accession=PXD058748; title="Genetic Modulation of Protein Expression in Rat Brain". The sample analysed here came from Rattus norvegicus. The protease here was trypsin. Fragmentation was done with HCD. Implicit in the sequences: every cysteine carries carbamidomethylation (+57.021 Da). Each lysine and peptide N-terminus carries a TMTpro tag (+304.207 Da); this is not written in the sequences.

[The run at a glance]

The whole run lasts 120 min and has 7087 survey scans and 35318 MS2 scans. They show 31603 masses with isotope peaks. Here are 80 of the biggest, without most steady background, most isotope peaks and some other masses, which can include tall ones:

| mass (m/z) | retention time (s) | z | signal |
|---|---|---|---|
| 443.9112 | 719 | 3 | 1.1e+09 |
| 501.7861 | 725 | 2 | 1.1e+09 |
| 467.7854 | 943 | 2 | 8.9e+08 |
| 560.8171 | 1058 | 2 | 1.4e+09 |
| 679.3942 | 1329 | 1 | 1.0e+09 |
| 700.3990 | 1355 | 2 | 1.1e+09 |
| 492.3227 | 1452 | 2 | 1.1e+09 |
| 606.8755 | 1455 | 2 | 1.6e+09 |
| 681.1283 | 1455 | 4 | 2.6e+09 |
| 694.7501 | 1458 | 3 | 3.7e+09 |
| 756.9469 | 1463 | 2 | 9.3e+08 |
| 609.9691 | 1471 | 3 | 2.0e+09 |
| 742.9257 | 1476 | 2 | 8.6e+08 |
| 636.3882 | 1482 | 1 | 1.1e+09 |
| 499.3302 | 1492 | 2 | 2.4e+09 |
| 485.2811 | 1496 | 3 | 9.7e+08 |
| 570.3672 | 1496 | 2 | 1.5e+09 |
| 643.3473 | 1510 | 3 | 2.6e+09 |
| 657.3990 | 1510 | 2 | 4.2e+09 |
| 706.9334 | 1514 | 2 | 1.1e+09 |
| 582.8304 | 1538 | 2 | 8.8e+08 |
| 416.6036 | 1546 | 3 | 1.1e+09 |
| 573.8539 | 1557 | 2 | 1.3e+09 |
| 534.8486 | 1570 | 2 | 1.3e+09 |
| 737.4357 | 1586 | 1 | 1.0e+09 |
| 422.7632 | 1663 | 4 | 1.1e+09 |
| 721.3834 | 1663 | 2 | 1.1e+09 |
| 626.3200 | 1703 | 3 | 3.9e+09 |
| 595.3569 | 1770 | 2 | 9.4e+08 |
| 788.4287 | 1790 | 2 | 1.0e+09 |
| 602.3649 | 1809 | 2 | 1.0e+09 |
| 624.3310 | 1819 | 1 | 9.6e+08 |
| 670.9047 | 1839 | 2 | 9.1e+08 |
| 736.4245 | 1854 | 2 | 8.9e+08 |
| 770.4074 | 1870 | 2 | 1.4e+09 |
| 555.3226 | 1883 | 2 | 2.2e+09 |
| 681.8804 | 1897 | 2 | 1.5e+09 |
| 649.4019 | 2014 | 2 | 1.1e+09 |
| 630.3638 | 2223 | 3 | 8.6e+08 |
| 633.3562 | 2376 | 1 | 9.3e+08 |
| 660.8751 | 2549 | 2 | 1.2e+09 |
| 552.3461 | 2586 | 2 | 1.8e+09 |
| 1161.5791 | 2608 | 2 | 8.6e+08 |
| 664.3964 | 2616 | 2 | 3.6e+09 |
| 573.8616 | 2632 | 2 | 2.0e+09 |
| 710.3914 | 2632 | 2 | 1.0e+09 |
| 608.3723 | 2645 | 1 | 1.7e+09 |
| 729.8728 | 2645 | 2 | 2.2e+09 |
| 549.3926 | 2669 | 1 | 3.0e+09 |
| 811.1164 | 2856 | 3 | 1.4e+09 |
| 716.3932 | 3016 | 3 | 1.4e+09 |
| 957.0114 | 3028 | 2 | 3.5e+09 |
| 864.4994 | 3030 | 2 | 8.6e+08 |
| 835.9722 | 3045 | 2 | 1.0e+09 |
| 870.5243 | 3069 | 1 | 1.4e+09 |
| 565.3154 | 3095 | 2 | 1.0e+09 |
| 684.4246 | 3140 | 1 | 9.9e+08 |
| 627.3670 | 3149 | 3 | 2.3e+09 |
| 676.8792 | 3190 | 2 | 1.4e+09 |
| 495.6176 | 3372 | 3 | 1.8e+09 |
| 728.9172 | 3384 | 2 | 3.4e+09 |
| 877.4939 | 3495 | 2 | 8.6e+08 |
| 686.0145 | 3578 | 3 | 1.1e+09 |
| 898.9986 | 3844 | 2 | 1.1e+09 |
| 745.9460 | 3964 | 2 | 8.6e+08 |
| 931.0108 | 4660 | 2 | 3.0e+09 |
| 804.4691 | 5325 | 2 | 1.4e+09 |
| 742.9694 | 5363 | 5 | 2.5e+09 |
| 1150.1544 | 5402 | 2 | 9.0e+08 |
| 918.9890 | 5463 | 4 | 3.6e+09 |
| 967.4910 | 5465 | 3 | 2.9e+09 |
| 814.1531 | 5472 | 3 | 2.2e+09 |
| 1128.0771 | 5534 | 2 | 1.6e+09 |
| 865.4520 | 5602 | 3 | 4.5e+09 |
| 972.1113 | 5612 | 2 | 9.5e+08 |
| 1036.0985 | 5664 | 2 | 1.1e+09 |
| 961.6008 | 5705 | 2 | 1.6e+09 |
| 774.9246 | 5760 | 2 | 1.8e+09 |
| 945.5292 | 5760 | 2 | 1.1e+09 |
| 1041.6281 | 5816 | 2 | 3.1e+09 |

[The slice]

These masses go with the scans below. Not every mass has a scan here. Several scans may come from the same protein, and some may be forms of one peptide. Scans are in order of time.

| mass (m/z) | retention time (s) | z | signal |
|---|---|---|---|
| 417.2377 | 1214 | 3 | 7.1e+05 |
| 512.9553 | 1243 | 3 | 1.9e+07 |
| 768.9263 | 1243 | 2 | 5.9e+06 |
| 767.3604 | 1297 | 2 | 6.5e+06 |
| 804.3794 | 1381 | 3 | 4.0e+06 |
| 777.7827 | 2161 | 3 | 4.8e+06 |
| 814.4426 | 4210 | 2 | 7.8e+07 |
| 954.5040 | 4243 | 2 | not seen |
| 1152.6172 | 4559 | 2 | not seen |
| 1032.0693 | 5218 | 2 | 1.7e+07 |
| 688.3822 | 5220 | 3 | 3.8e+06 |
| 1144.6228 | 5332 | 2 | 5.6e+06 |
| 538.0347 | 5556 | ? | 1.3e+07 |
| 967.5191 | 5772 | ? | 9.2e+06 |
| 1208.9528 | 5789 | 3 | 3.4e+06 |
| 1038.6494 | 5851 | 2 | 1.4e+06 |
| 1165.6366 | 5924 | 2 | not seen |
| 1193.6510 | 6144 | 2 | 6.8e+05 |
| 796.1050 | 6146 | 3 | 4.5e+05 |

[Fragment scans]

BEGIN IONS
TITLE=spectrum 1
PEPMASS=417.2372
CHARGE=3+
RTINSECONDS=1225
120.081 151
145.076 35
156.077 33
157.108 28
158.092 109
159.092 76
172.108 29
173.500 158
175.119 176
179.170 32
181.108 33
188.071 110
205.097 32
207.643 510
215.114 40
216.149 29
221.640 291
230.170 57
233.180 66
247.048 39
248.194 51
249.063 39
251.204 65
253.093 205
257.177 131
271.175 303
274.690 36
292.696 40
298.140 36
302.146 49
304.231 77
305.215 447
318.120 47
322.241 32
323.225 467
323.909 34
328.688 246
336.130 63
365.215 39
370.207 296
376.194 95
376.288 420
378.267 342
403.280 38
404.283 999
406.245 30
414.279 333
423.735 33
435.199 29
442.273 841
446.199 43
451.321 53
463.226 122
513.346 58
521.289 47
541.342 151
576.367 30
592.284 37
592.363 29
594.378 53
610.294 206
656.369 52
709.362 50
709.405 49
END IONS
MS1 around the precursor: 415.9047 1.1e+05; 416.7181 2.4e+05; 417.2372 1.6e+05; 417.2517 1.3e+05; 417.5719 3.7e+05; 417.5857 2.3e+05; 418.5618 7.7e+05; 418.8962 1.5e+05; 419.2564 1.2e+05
Peak identities:
  175.119 y1
  376.194 y4
  463.226 y5
  610.294 y6
  709.362 y7
  442.273 b1
  221.640 b1++
  541.342 b2
  271.175 b2++
  157.108 y1-H2O
  158.092 y1-NH3
  215.114 y2-NH3
  302.146 y3-NH3
  446.199 y5-NH3
  592.284 y6-H2O
  414.279 a1
  513.346 a2
  120.081 imm(F)
  305.215 cleaved tag
Leading candidate: HVVFSGSGR
Estimated confidence: 99%
Other candidates: none close

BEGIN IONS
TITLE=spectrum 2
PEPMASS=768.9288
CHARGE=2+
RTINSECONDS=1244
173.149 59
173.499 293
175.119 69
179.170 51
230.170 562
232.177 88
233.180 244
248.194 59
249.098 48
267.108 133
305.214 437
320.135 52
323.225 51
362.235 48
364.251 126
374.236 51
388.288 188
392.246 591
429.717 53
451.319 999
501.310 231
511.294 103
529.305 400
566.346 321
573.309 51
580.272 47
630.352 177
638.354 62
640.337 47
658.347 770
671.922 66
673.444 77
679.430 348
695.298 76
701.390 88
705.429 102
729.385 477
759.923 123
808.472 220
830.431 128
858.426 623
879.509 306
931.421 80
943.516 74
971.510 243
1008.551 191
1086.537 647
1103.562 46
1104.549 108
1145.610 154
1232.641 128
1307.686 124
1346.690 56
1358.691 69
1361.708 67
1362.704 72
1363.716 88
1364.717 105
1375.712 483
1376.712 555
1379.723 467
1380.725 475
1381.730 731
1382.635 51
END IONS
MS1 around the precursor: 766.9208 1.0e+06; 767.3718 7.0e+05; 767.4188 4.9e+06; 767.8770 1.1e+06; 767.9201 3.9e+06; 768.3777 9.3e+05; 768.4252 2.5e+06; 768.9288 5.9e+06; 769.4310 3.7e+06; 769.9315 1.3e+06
Peak identities:
  451.319 y1
  566.346 y2
  679.430 y3
  808.472 y4
  879.509 y5
  1008.551 y6
  1145.610 y7
  573.309 y7++
  392.246 b1
  529.305 b2
  658.347 b3
  729.385 b4
  858.426 b5
  429.717 b5++
  971.510 b6
  1086.537 b7
  511.294 b2-H2O
  640.337 b3-H2O
  364.251 a1
  501.310 a2
  630.352 a3
  701.390 a4
  830.431 a5
  943.516 a6
  759.923 prec-H2O++
  249.098 internal HE-H2O
  267.108 internal HE
  305.214 cleaved tag
Leading candidate: SHEAELDK
Estimated confidence: 99%
Other candidates: none close

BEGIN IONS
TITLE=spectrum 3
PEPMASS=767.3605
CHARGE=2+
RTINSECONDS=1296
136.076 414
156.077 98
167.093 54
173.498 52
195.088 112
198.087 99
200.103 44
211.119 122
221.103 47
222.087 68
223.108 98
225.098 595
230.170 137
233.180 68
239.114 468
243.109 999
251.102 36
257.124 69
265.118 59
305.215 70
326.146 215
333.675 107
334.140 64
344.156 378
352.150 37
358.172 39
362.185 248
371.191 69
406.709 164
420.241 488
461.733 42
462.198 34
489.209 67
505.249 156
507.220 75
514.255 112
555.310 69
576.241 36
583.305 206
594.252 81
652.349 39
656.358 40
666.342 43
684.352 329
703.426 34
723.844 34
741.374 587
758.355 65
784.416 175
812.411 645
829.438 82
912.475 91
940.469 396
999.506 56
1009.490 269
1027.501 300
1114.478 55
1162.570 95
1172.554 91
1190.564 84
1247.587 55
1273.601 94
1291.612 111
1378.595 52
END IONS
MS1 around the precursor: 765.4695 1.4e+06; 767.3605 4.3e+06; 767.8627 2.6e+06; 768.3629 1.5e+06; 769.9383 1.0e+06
Peak identities:
  243.109 y2
  344.156 y3
  507.220 y4
  594.252 y5
  1114.478 y10
  420.241 b1
  583.305 b2
  684.352 b3
  741.374 b4
  812.411 b5
  940.469 b6
  1027.501 b7
  1190.564 b8
  1291.612 b9
  225.098 y2-H2O
  326.146 y3-H2O
  489.209 y4-H2O
  576.241 y5-H2O
  666.342 b3-H2O
  1009.490 b7-H2O
  1172.554 b8-H2O
  1273.601 b9-H2O
  555.310 a2
  656.358 a3
  784.416 a5
  912.475 a6
  999.506 a7
  1162.570 a8
  758.355 prec-H2O++
  200.103 internal AQ
  211.119 internal TH-CO
  221.103 internal TH-H2O
  223.108 internal SY-CO
  239.114 internal TH
  251.102 internal SY
  257.124 internal GAQ
  265.118 internal YT
  334.140 internal SYT-H2O
  352.150 internal SYT
  358.172 internal TGAQ
  136.076 imm(Y)
  305.215 cleaved tag
Leading candidate: DYTGAQSYTHS
Estimated confidence: 99%
Other candidates: none close

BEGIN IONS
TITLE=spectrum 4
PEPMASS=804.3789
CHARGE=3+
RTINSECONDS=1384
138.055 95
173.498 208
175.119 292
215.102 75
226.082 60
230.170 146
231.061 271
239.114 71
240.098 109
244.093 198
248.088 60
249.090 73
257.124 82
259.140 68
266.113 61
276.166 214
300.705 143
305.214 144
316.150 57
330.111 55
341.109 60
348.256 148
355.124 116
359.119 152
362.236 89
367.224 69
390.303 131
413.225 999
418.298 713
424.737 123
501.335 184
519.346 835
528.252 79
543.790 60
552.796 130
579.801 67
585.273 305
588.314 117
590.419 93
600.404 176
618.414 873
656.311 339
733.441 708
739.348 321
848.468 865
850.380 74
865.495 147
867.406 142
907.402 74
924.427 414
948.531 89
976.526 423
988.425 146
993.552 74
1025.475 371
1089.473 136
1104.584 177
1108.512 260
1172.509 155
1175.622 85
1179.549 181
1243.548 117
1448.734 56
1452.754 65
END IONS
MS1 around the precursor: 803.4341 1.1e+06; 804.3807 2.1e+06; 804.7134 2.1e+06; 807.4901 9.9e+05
Peak identities:
  175.119 y1
  276.166 y2
  413.225 y3
  528.252 y4
  585.273 y5
  656.311 y6
  988.425 y9
  1089.473 y10
  418.298 b1
  519.346 b2
  618.414 b3
  733.441 b4
  848.468 b5
  976.526 b6
  1104.584 b7
  1175.622 b8
  259.140 y2-NH3
  739.348 y7-CH4SO
  867.406 y8-CH4SO
  924.427 y9-CH4SO
  1025.475 y10-CH4SO
  1172.509 y11-CH4SO
  1243.548 y12-CH4SO
  501.335 b2-H2O
  600.404 b3-H2O
  390.303 a1
  590.419 a3
  948.531 a6
  215.102 internal VD
  231.061 internal DD
  239.114 internal HT
  244.093 internal DQ
  249.090 internal M(+15.99)T
  257.124 internal QQ
  316.150 internal TVD
  359.119 internal DDQ
  305.214 cleaved tag
Leading candidate: LTVDDQQAM(+15.99)TGQM(+15.99)AGDHTR
Estimated confidence: 99%
Other candidates: none close

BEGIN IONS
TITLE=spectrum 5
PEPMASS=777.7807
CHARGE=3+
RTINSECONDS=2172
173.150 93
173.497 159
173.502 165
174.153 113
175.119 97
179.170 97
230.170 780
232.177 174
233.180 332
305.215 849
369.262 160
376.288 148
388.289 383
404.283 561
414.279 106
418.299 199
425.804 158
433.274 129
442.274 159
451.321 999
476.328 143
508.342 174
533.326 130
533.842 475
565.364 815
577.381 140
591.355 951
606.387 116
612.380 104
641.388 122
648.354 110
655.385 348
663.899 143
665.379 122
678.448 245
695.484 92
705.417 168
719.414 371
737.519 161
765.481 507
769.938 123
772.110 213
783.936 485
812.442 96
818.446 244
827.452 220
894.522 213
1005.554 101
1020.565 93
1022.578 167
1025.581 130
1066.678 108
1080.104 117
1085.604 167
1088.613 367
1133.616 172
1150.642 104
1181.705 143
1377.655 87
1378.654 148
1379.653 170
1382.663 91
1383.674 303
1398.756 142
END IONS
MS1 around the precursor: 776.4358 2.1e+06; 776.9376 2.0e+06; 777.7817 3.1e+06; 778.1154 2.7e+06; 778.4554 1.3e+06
Peak identities:
  451.321 y1
  565.364 y2
  678.448 y3
  765.481 y4
  894.522 y5
  1022.578 y6
  1150.642 y7
  737.519 b1
  369.262 b1++
  425.804 b2++
  476.328 b3++
  1066.678 b4
  533.842 b4++
  1181.705 b5
  591.355 b5++
  655.385 b6++
  719.414 b7++
  783.936 b8++
  827.452 b9++
  1005.554 y6-NH3
  1133.616 y7-NH3
  818.446 b9-H2O++
  772.110 prec-NH3+++
  305.215 cleaved tag
Leading candidate: KITDDQQESLNK
Estimated confidence: 99%
Other candidates: none close

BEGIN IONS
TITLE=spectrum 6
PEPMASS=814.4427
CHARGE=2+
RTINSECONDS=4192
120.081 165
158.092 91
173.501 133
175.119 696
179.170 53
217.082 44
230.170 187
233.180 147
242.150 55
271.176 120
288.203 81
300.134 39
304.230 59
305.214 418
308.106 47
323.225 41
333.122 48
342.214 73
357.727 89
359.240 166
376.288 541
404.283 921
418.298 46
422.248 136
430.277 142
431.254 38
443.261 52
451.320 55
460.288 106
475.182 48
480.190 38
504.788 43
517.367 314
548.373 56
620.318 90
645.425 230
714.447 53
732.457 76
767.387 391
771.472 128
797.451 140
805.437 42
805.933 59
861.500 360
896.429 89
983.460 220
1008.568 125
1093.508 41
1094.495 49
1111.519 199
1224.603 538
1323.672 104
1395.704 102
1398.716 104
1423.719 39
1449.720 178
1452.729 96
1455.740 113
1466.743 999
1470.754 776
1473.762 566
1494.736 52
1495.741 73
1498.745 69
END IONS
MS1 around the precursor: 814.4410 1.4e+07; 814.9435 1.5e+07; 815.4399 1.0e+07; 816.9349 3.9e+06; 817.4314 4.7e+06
Peak identities:
  175.119 y1
  288.203 y2
  359.240 y3
  460.288 y4
  620.318 y5
  767.387 y6
  896.429 y7
  983.460 y8
  1111.519 y9
  1224.603 y10
  404.283 b1
  517.367 b2
  645.425 b3
  732.457 b4
  861.500 b5
  1008.568 b6
  158.092 y1-NH3
  271.176 y2-NH3
  342.214 y3-NH3
  443.261 y4-NH3
  1093.508 y9-H2O
  1094.495 y9-NH3
  714.447 b4-H2O
  376.288 a1
  805.437 prec-H2O++
  805.933 prec-NH3++
  217.082 internal SE
  242.150 internal LQ
  308.106 internal FC
  333.122 internal CTA
  480.190 internal FCTA
  120.081 imm(F)
  305.214 cleaved tag
Leading candidate: VLQSEFCTAIR
Estimated confidence: 99%
Other candidates: none close

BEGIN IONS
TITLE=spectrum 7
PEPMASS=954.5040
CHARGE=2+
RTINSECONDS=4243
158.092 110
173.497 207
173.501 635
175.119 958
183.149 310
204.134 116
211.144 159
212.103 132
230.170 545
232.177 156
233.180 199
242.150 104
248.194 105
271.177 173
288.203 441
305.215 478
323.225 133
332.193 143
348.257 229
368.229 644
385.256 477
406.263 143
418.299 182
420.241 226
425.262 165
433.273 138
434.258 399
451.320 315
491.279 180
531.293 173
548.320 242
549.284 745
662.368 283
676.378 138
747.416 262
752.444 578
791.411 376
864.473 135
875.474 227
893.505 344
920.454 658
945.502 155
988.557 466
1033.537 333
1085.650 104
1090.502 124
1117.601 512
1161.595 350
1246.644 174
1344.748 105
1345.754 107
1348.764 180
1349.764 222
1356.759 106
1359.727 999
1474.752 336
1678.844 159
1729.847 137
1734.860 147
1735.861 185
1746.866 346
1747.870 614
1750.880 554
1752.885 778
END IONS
Peak identities:
  175.119 y1
  288.203 y2
  385.256 y3
  548.320 y4
  676.378 y5
  747.416 y6
  875.474 y7
  988.557 y8
  1117.601 y9
  1246.644 y10
  1359.727 y11
  1474.752 y12
  434.258 b1
  549.284 b2
  662.368 b3
  791.411 b4
  920.454 b5
  1033.537 b6
  1161.595 b7
  158.092 y1-NH3
  271.177 y2-NH3
  368.229 y3-NH3
  531.293 y4-NH3
  406.263 a1
  945.502 prec-H2O++
  183.149 internal PI-CO
  211.144 internal PI
  242.150 internal LQ
  305.215 cleaved tag
Leading candidate: EDLEELQAQYPIR
Estimated confidence: 99%
Other candidates: none close

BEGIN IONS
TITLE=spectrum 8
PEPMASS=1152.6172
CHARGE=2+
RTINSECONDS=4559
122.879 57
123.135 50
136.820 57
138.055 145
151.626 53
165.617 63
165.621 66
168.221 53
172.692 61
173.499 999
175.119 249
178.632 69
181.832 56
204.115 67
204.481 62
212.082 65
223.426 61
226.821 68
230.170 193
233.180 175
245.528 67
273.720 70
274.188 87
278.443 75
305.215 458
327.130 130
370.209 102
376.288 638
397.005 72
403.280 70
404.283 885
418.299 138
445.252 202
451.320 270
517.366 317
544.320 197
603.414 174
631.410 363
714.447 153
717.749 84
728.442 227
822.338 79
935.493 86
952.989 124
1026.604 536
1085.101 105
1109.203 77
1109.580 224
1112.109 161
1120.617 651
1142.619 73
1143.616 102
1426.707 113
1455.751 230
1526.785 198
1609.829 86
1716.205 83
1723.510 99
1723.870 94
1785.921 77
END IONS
Peak identities:
  175.119 y1
  274.188 y2
  445.252 y4
  544.320 y5
  728.442 y7
  1026.604 y10
  1455.751 y14
  1526.785 y15
  404.283 b1
  517.366 b2
  631.410 b3
  1609.829 y16-CH4SO
  1723.870 y17-CH4SO
  714.447 b4-CH4SO
  376.288 a1
  603.414 a3
  1120.617 prec-CH4SO++
  1143.616 prec-H2O++
  370.209 internal ANIA
  305.215 cleaved tag
Leading candidate: VLNM(+15.99)AAENDANIAIVGNVR
Estimated confidence: 99%
Other candidates: none close

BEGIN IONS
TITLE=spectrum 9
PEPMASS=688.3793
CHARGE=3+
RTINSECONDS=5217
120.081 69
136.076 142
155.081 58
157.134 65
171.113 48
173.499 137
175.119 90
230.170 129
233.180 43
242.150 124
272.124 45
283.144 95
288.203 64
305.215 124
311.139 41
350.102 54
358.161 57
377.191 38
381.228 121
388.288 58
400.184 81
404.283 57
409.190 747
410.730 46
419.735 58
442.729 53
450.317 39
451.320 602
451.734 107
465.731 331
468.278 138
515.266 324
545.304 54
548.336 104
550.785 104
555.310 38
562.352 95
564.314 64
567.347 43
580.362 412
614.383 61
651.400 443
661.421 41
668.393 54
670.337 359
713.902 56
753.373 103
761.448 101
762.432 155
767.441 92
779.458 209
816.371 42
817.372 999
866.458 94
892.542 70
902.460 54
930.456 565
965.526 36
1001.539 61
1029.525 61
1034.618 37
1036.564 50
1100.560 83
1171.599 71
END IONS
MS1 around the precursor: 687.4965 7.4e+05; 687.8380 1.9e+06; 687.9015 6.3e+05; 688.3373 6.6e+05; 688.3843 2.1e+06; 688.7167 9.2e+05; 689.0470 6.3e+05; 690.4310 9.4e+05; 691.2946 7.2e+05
Peak identities:
  451.320 y1
  580.362 y2
  651.400 y3
  779.458 y4
  892.542 y5
  1034.618 y7
  567.347 y8++
  468.278 b1
  555.310 b2
  670.337 b3
  817.372 b4
  930.456 b5
  1029.525 b6
  1100.560 b7
  1171.599 b8
  562.352 y2-H2O
  761.448 y4-H2O
  762.432 y4-NH3
  381.228 y4-H2O++
  753.373 b4-CH4SO
  866.458 b5-CH4SO
  965.526 b6-CH4SO
  1036.564 b7-CH4SO
  902.460 a5
  171.113 internal VA
  242.150 internal IQ
  350.102 internal SDM(+15.99)
  136.076 imm(Y)
  305.215 cleaved tag
Leading candidate: YSDM(+15.99)IVAAIQAEK
Estimated confidence: 99%
Other candidates: none close

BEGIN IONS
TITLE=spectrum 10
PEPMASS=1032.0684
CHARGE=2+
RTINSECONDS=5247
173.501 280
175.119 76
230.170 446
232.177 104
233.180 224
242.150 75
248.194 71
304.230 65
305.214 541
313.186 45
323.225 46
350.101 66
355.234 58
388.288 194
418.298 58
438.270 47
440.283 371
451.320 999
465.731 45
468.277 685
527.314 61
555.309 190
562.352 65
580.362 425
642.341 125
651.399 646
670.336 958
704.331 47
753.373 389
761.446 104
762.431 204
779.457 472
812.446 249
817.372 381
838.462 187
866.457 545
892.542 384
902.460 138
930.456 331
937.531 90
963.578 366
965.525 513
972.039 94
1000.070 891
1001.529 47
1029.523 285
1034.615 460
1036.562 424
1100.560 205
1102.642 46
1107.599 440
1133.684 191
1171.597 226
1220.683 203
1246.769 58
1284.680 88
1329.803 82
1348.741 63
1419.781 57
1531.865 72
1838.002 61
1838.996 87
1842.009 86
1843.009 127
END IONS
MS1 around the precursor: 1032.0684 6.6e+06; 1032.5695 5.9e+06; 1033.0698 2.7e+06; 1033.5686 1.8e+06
Same neutral mass as scan 9, at another charge. The peaks in common include that scan's b7, b8, y1, y2, y3, y4, y5 and y7.
Peak identities:
  451.320 y1
  580.362 y2
  651.399 y3
  779.457 y4
  892.542 y5
  963.578 y6
  1034.615 y7
  1133.684 y8
  1246.769 y9
  468.277 b1
  555.309 b2
  670.336 b3
  817.372 b4
  930.456 b5
  1029.523 b6
  1100.560 b7
  1171.597 b8
  1284.680 b9
  562.352 y2-H2O
  761.446 y4-H2O
  762.431 y4-NH3
  1329.803 y10-CH4SO
  1531.865 y12-CH4SO
  753.373 b4-CH4SO
  866.457 b5-CH4SO
  965.525 b6-CH4SO
  1036.562 b7-CH4SO
  1107.599 b8-CH4SO
  1220.683 b9-CH4SO
  1348.741 b10-CH4SO
  1419.781 b11-CH4SO
  440.283 a1
  527.314 a2
  642.341 a3
  902.460 a5
  1001.529 a6
  1000.070 prec-CH4SO++
  242.150 internal IQ
  313.186 internal AIQ
  350.101 internal SDM(+15.99)
  355.234 internal IVAA
  305.214 cleaved tag
Leading candidate: YSDM(+15.99)IVAAIQAEK
Estimated confidence: 99%
Other candidates: none close

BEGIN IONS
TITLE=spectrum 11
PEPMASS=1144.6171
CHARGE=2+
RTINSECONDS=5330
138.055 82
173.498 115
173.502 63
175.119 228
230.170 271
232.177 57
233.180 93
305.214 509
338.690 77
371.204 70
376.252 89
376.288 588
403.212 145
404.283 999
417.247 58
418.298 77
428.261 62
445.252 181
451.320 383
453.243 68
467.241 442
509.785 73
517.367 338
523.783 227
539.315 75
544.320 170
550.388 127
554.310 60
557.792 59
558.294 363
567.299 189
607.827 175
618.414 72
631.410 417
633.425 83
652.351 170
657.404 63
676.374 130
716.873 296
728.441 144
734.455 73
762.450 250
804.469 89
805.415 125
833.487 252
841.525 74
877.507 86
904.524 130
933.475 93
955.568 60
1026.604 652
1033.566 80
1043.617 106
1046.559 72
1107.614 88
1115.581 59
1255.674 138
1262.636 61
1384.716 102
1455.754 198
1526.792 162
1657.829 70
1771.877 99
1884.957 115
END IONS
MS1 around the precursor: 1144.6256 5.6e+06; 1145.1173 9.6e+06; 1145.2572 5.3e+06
Relative to scan 8, the neutral mass is about 16.00 Da lighter. Shared peaks include that scan's b3, y1, y4, y5, y7, y10, y14 and y15.
Peak identities:
  175.119 y1
  445.252 y4
  544.320 y5
  657.404 y6
  728.441 y7
  841.525 y8
  955.568 y9
  1026.604 y10
  1255.674 y12
  1384.716 y13
  1455.754 y14
  1526.792 y15
  1657.829 y16
  1771.877 y17
  1884.957 y18
  404.283 b1
  517.367 b2
  631.410 b3
  762.450 b4
  833.487 b5
  904.524 b6
  1033.566 b7
  1262.636 b9
  371.204 y3-NH3
  376.288 a1
  734.455 a4
  305.214 cleaved tag
Leading candidate: VLNMAAENDANIAIVGNVR
Estimated confidence: 99%
Other candidates: none close

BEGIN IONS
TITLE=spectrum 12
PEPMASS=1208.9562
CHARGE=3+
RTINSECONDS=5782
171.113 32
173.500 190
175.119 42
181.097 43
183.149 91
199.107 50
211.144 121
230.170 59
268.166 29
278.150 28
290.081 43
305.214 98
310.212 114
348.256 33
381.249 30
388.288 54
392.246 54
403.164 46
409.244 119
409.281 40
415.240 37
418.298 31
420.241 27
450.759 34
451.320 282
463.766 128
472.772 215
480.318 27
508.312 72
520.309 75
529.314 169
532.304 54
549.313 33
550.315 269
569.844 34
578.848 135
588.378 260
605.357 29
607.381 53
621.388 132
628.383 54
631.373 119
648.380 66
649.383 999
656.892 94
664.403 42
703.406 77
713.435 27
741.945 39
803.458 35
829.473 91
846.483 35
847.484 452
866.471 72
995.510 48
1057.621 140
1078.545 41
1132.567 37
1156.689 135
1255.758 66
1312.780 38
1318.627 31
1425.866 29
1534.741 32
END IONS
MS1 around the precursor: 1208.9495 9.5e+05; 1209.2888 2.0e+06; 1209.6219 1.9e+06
Peak identities:
  451.320 y1
  588.378 y2
  703.406 y3
  866.471 y4
  995.510 y5
  1078.545 y27+++
  392.246 b1
  550.315 b3
  649.383 b4
  847.484 b6
  1057.621 b8
  1156.689 b9
  1255.758 b10
  1312.780 b11
  1425.866 b12
  1534.741 y10-CH4SO
  532.304 b3-H2O
  631.373 b4-H2O
  829.473 b6-H2O
  621.388 a4
  171.113 internal GL
  181.097 internal PT-H2O
  183.149 internal PL-CO
  199.107 internal PT
  211.144 internal PL
  290.081 internal CE
  310.212 internal PLV
  403.164 internal CEL
  409.244 internal PTPL
  409.281 internal PLVV
  508.312 internal PTPLV
  607.381 internal PTPLVV
  305.214 cleaved tag
Leading candidate: SGTVPTPLVVGLGAACELAQQEM(+15.99)EYDHK
Estimated confidence: 99%
Other candidates: none close

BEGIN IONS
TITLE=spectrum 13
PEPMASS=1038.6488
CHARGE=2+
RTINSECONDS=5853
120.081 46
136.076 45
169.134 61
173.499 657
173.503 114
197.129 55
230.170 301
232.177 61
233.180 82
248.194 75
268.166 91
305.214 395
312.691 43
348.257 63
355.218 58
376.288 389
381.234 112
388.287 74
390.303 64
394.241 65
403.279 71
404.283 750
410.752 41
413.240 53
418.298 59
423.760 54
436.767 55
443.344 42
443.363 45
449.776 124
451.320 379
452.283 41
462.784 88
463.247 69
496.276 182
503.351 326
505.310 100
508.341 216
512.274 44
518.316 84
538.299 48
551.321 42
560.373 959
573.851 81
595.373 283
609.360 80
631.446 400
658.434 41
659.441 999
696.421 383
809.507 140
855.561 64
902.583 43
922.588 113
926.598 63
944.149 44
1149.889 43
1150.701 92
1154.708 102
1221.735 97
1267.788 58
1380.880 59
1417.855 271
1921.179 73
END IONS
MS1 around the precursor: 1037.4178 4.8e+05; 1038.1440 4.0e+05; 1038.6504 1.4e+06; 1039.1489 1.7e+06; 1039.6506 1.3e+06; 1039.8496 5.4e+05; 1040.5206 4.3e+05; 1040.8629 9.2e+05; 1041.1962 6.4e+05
Peak identities:
  451.320 y1
  508.341 y2
  595.373 y3
  696.421 y4
  809.507 y5
  922.588 y6
  1150.701 y8
  1221.735 y9
  1417.855 y11
  404.283 b1
  503.351 b2
  560.373 b3
  659.441 b4
  855.561 b6
  926.598 b7
  1154.708 b9
  1267.788 b10
  1380.880 b11
  376.288 a1
  631.446 a4
  169.134 internal VP-CO
  197.129 internal VP
  268.166 internal PVA
  413.240 internal ALDL
  496.276 internal PVALD
  609.360 internal PVALDL
  305.214 cleaved tag
Leading candidate: VVGVPVALDLITSGK
Estimated confidence: 99%
Other candidates: none close

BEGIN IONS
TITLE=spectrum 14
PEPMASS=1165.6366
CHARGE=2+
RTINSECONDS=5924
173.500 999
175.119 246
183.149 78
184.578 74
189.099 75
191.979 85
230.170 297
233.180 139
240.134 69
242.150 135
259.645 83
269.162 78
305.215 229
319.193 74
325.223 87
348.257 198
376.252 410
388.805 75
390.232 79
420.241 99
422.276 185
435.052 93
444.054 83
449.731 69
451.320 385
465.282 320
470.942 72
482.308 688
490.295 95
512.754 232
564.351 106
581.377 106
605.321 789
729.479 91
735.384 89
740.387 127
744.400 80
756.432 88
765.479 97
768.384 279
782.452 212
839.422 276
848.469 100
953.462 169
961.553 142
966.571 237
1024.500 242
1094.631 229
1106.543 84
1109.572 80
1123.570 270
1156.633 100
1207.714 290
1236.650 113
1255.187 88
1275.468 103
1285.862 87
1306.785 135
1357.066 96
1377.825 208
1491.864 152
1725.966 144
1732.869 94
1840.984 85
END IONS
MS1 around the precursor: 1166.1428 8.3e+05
Peak identities:
  175.119 y1
  482.308 y4
  581.377 y5
  782.452 y7
  966.571 y9
  1094.631 y10
  1207.714 y11
  1306.785 y12
  1377.825 y13
  1491.864 y14
  1725.966 y16
  1840.984 y17
  376.252 b1
  490.295 b2
  605.321 b3
  768.384 b4
  839.422 b5
  953.462 b6
  1024.500 b7
  1123.570 b8
  1236.650 b9
  465.282 y4-NH3
  564.351 y5-NH3
  1106.543 b8-NH3
  1732.869 b14-NH3
  348.257 a1
  740.387 a4
  1156.633 prec-H2O++
  242.150 internal LQ
  305.215 cleaved tag
Leading candidate: ANDYANAVLQALSNVPPLR
Estimated confidence: 99%
Other candidates: none close

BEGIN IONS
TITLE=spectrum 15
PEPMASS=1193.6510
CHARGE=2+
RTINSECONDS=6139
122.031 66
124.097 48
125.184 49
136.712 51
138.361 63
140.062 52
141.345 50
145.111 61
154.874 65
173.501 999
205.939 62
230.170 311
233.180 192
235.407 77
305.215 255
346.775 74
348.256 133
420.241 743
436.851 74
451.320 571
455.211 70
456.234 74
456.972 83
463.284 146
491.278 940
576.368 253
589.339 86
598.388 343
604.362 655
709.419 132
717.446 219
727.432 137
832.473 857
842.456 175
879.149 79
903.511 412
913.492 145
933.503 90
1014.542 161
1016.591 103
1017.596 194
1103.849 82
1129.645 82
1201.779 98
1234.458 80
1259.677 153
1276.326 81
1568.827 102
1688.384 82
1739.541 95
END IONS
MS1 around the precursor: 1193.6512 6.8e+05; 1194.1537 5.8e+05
Peak identities:
  451.320 y1
  598.388 y2
  727.432 y3
  842.456 y4
  913.492 y5
  1014.542 y6
  420.241 b1
  491.278 b2
  604.362 b3
  717.446 b4
  832.473 b5
  903.511 b6
  1016.591 b7
  1259.677 b9
  709.419 y3-H2O
  463.284 a2
  576.368 a3
  305.215 cleaved tag
Leading candidate: DAILDALENLTADEFK
Estimated confidence: 99%
Other candidates: none close

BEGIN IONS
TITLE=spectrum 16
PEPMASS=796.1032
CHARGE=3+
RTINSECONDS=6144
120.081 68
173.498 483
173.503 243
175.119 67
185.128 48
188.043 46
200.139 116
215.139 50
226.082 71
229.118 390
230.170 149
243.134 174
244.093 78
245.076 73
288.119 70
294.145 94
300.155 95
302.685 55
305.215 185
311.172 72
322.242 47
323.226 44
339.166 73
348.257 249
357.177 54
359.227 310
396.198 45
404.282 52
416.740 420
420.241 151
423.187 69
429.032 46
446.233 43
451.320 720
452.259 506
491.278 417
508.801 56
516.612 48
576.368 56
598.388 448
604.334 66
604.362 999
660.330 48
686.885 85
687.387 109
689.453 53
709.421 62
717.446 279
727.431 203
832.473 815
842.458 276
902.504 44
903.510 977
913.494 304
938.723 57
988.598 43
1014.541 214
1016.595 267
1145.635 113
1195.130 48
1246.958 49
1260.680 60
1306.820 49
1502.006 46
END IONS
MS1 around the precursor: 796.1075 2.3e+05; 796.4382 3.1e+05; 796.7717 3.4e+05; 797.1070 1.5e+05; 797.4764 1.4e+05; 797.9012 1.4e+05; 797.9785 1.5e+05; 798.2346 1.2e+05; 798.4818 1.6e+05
The same neutral mass as scan 15, in a different charge state and at about the same time. Shared peaks include scan 15's b6, b7, y1, y2, y3, y4, y5 and y6.
Peak identities:
  451.320 y1
  598.388 y2
  727.431 y3
  842.458 y4
  913.494 y5
  1014.541 y6
  420.241 b1
  491.278 b2
  604.362 b3
  717.446 b4
  832.473 b5
  903.510 b6
  1016.595 b7
  1145.635 b8
  709.421 y3-H2O
  576.368 a3
  689.453 a4
  988.598 a7
  185.128 internal AI
  215.139 internal LT
  226.082 internal EN-H2O
  229.118 internal LD
  243.134 internal LE
  244.093 internal EN
  245.076 internal DE
  288.119 internal TAD
  300.155 internal LDA
  339.166 internal LEN-H2O
  357.177 internal LEN
  120.081 imm(F)
  305.215 cleaved tag
Leading candidate: DAILDALENLTADEFK
Estimated confidence: 99%
Other candidates: none close

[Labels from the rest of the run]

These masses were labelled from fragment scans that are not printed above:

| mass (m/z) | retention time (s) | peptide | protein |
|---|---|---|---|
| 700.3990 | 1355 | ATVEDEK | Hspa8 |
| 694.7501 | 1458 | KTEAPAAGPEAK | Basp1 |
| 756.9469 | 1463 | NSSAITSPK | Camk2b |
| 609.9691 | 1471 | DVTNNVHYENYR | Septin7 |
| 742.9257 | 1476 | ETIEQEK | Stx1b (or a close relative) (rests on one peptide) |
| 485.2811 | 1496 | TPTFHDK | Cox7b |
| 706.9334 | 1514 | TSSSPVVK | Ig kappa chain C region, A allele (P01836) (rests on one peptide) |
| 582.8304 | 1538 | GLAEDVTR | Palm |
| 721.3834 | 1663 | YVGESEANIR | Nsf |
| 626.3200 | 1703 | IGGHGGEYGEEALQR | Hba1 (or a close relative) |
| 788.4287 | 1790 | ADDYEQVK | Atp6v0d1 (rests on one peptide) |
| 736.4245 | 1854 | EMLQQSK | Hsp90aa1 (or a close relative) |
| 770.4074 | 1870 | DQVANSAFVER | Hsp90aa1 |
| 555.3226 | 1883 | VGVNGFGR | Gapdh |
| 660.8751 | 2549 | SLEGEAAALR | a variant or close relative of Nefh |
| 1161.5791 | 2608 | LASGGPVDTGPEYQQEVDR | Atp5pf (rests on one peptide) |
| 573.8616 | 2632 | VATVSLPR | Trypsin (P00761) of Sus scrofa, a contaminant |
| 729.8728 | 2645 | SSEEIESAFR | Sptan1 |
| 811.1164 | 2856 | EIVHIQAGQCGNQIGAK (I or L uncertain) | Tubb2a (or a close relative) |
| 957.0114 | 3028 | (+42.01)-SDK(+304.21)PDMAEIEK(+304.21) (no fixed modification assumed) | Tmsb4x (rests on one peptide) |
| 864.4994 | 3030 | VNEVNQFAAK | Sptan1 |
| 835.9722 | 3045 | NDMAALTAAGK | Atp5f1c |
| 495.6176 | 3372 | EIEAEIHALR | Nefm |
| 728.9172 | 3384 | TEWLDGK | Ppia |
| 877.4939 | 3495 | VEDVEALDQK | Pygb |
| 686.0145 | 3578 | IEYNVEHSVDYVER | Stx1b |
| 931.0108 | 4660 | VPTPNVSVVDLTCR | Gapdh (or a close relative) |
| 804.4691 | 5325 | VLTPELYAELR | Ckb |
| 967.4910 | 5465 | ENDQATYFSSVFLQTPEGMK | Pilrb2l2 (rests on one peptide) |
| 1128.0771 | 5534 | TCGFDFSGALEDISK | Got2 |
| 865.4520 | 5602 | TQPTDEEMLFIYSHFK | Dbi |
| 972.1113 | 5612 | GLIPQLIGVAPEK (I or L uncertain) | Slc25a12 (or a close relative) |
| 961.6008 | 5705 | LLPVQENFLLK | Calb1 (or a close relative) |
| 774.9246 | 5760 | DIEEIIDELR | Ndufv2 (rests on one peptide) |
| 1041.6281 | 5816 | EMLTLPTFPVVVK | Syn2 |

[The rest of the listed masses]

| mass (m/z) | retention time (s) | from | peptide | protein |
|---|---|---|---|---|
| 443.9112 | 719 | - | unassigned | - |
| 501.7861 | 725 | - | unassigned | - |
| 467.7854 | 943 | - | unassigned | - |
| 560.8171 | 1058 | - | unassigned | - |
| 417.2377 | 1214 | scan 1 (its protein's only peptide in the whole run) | HVVFSGSGR | Rpp25l (rests on one peptide) |
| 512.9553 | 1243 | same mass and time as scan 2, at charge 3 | SHEAELDK | Arhgap26 |
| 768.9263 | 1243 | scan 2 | SHEAELDK | Arhgap26 |
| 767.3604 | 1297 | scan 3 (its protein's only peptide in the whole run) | DYTGAQSYTHS | Mpzl1 (rests on one peptide) |
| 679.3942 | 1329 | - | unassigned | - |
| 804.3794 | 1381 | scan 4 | LTVDDQQAM(+15.99)TGQM(+15.99)AGDHTR | Nrxn1 |
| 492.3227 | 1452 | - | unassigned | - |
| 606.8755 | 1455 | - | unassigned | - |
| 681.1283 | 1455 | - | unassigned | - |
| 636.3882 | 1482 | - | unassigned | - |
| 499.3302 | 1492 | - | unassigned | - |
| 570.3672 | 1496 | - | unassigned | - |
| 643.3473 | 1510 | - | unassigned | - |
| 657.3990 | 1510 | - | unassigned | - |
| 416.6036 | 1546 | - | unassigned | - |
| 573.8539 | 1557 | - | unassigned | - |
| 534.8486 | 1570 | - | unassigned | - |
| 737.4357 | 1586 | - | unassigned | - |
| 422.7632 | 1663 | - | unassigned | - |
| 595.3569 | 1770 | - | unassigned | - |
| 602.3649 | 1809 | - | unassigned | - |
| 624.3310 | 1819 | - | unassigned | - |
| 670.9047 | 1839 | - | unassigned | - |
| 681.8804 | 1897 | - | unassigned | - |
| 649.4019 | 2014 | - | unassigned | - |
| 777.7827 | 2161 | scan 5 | KITDDQQESLNK | Ssb |
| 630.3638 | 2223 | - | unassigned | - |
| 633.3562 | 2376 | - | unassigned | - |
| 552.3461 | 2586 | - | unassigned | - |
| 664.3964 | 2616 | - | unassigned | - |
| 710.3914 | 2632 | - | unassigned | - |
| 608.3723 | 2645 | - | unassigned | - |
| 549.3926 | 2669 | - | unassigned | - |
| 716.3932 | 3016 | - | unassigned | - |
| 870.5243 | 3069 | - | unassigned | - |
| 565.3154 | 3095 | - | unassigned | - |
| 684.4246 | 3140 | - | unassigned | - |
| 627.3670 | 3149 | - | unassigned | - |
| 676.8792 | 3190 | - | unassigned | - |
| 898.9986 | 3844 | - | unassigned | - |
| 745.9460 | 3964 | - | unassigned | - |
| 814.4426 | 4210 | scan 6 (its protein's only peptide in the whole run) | VLQSEFCTAIR | Lin7a (rests on one peptide) |
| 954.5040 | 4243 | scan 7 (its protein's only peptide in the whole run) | EDLEELQAQYPIR | Cyb5r1 (rests on one peptide) |
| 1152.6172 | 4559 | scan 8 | VLNM(+15.99)AAENDANIAIVGNVR | Nrxn1 |
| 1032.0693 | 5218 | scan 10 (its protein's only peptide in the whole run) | YSDM(+15.99)IVAAIQAEK | H1-0 (rests on one peptide) |
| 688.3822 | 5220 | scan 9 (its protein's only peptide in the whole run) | YSDM(+15.99)IVAAIQAEK | H1-0 (rests on one peptide) |
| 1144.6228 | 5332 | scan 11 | VLNMAAENDANIAIVGNVR | Nrxn1 |
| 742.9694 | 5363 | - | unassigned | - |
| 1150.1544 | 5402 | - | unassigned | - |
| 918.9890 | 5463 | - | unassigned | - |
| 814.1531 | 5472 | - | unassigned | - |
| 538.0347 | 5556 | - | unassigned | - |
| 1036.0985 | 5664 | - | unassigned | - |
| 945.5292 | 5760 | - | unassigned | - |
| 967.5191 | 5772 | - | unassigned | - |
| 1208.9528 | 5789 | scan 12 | SGTVPTPLVVGLGAACELAQQEM(+15.99)EYDHK | Nfs1 |
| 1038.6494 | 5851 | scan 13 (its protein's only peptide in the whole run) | VVGVPVALDLITSGK | Ehhadh (rests on one peptide) |
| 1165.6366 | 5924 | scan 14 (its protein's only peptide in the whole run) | ANDYANAVLQALSNVPPLR | Usp39 (rests on one peptide) |
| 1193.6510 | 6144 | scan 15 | DAILDALENLTADEFK | Pycard |
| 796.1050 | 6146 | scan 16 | DAILDALENLTADEFK | Pycard |

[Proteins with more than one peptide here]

- Scans 4, 8 and 11: 2 peptides of Neurexin-1 (Nrxn1, Q63372). These scans cover residues 846-864 and 1330-1348 of its 1530 residues.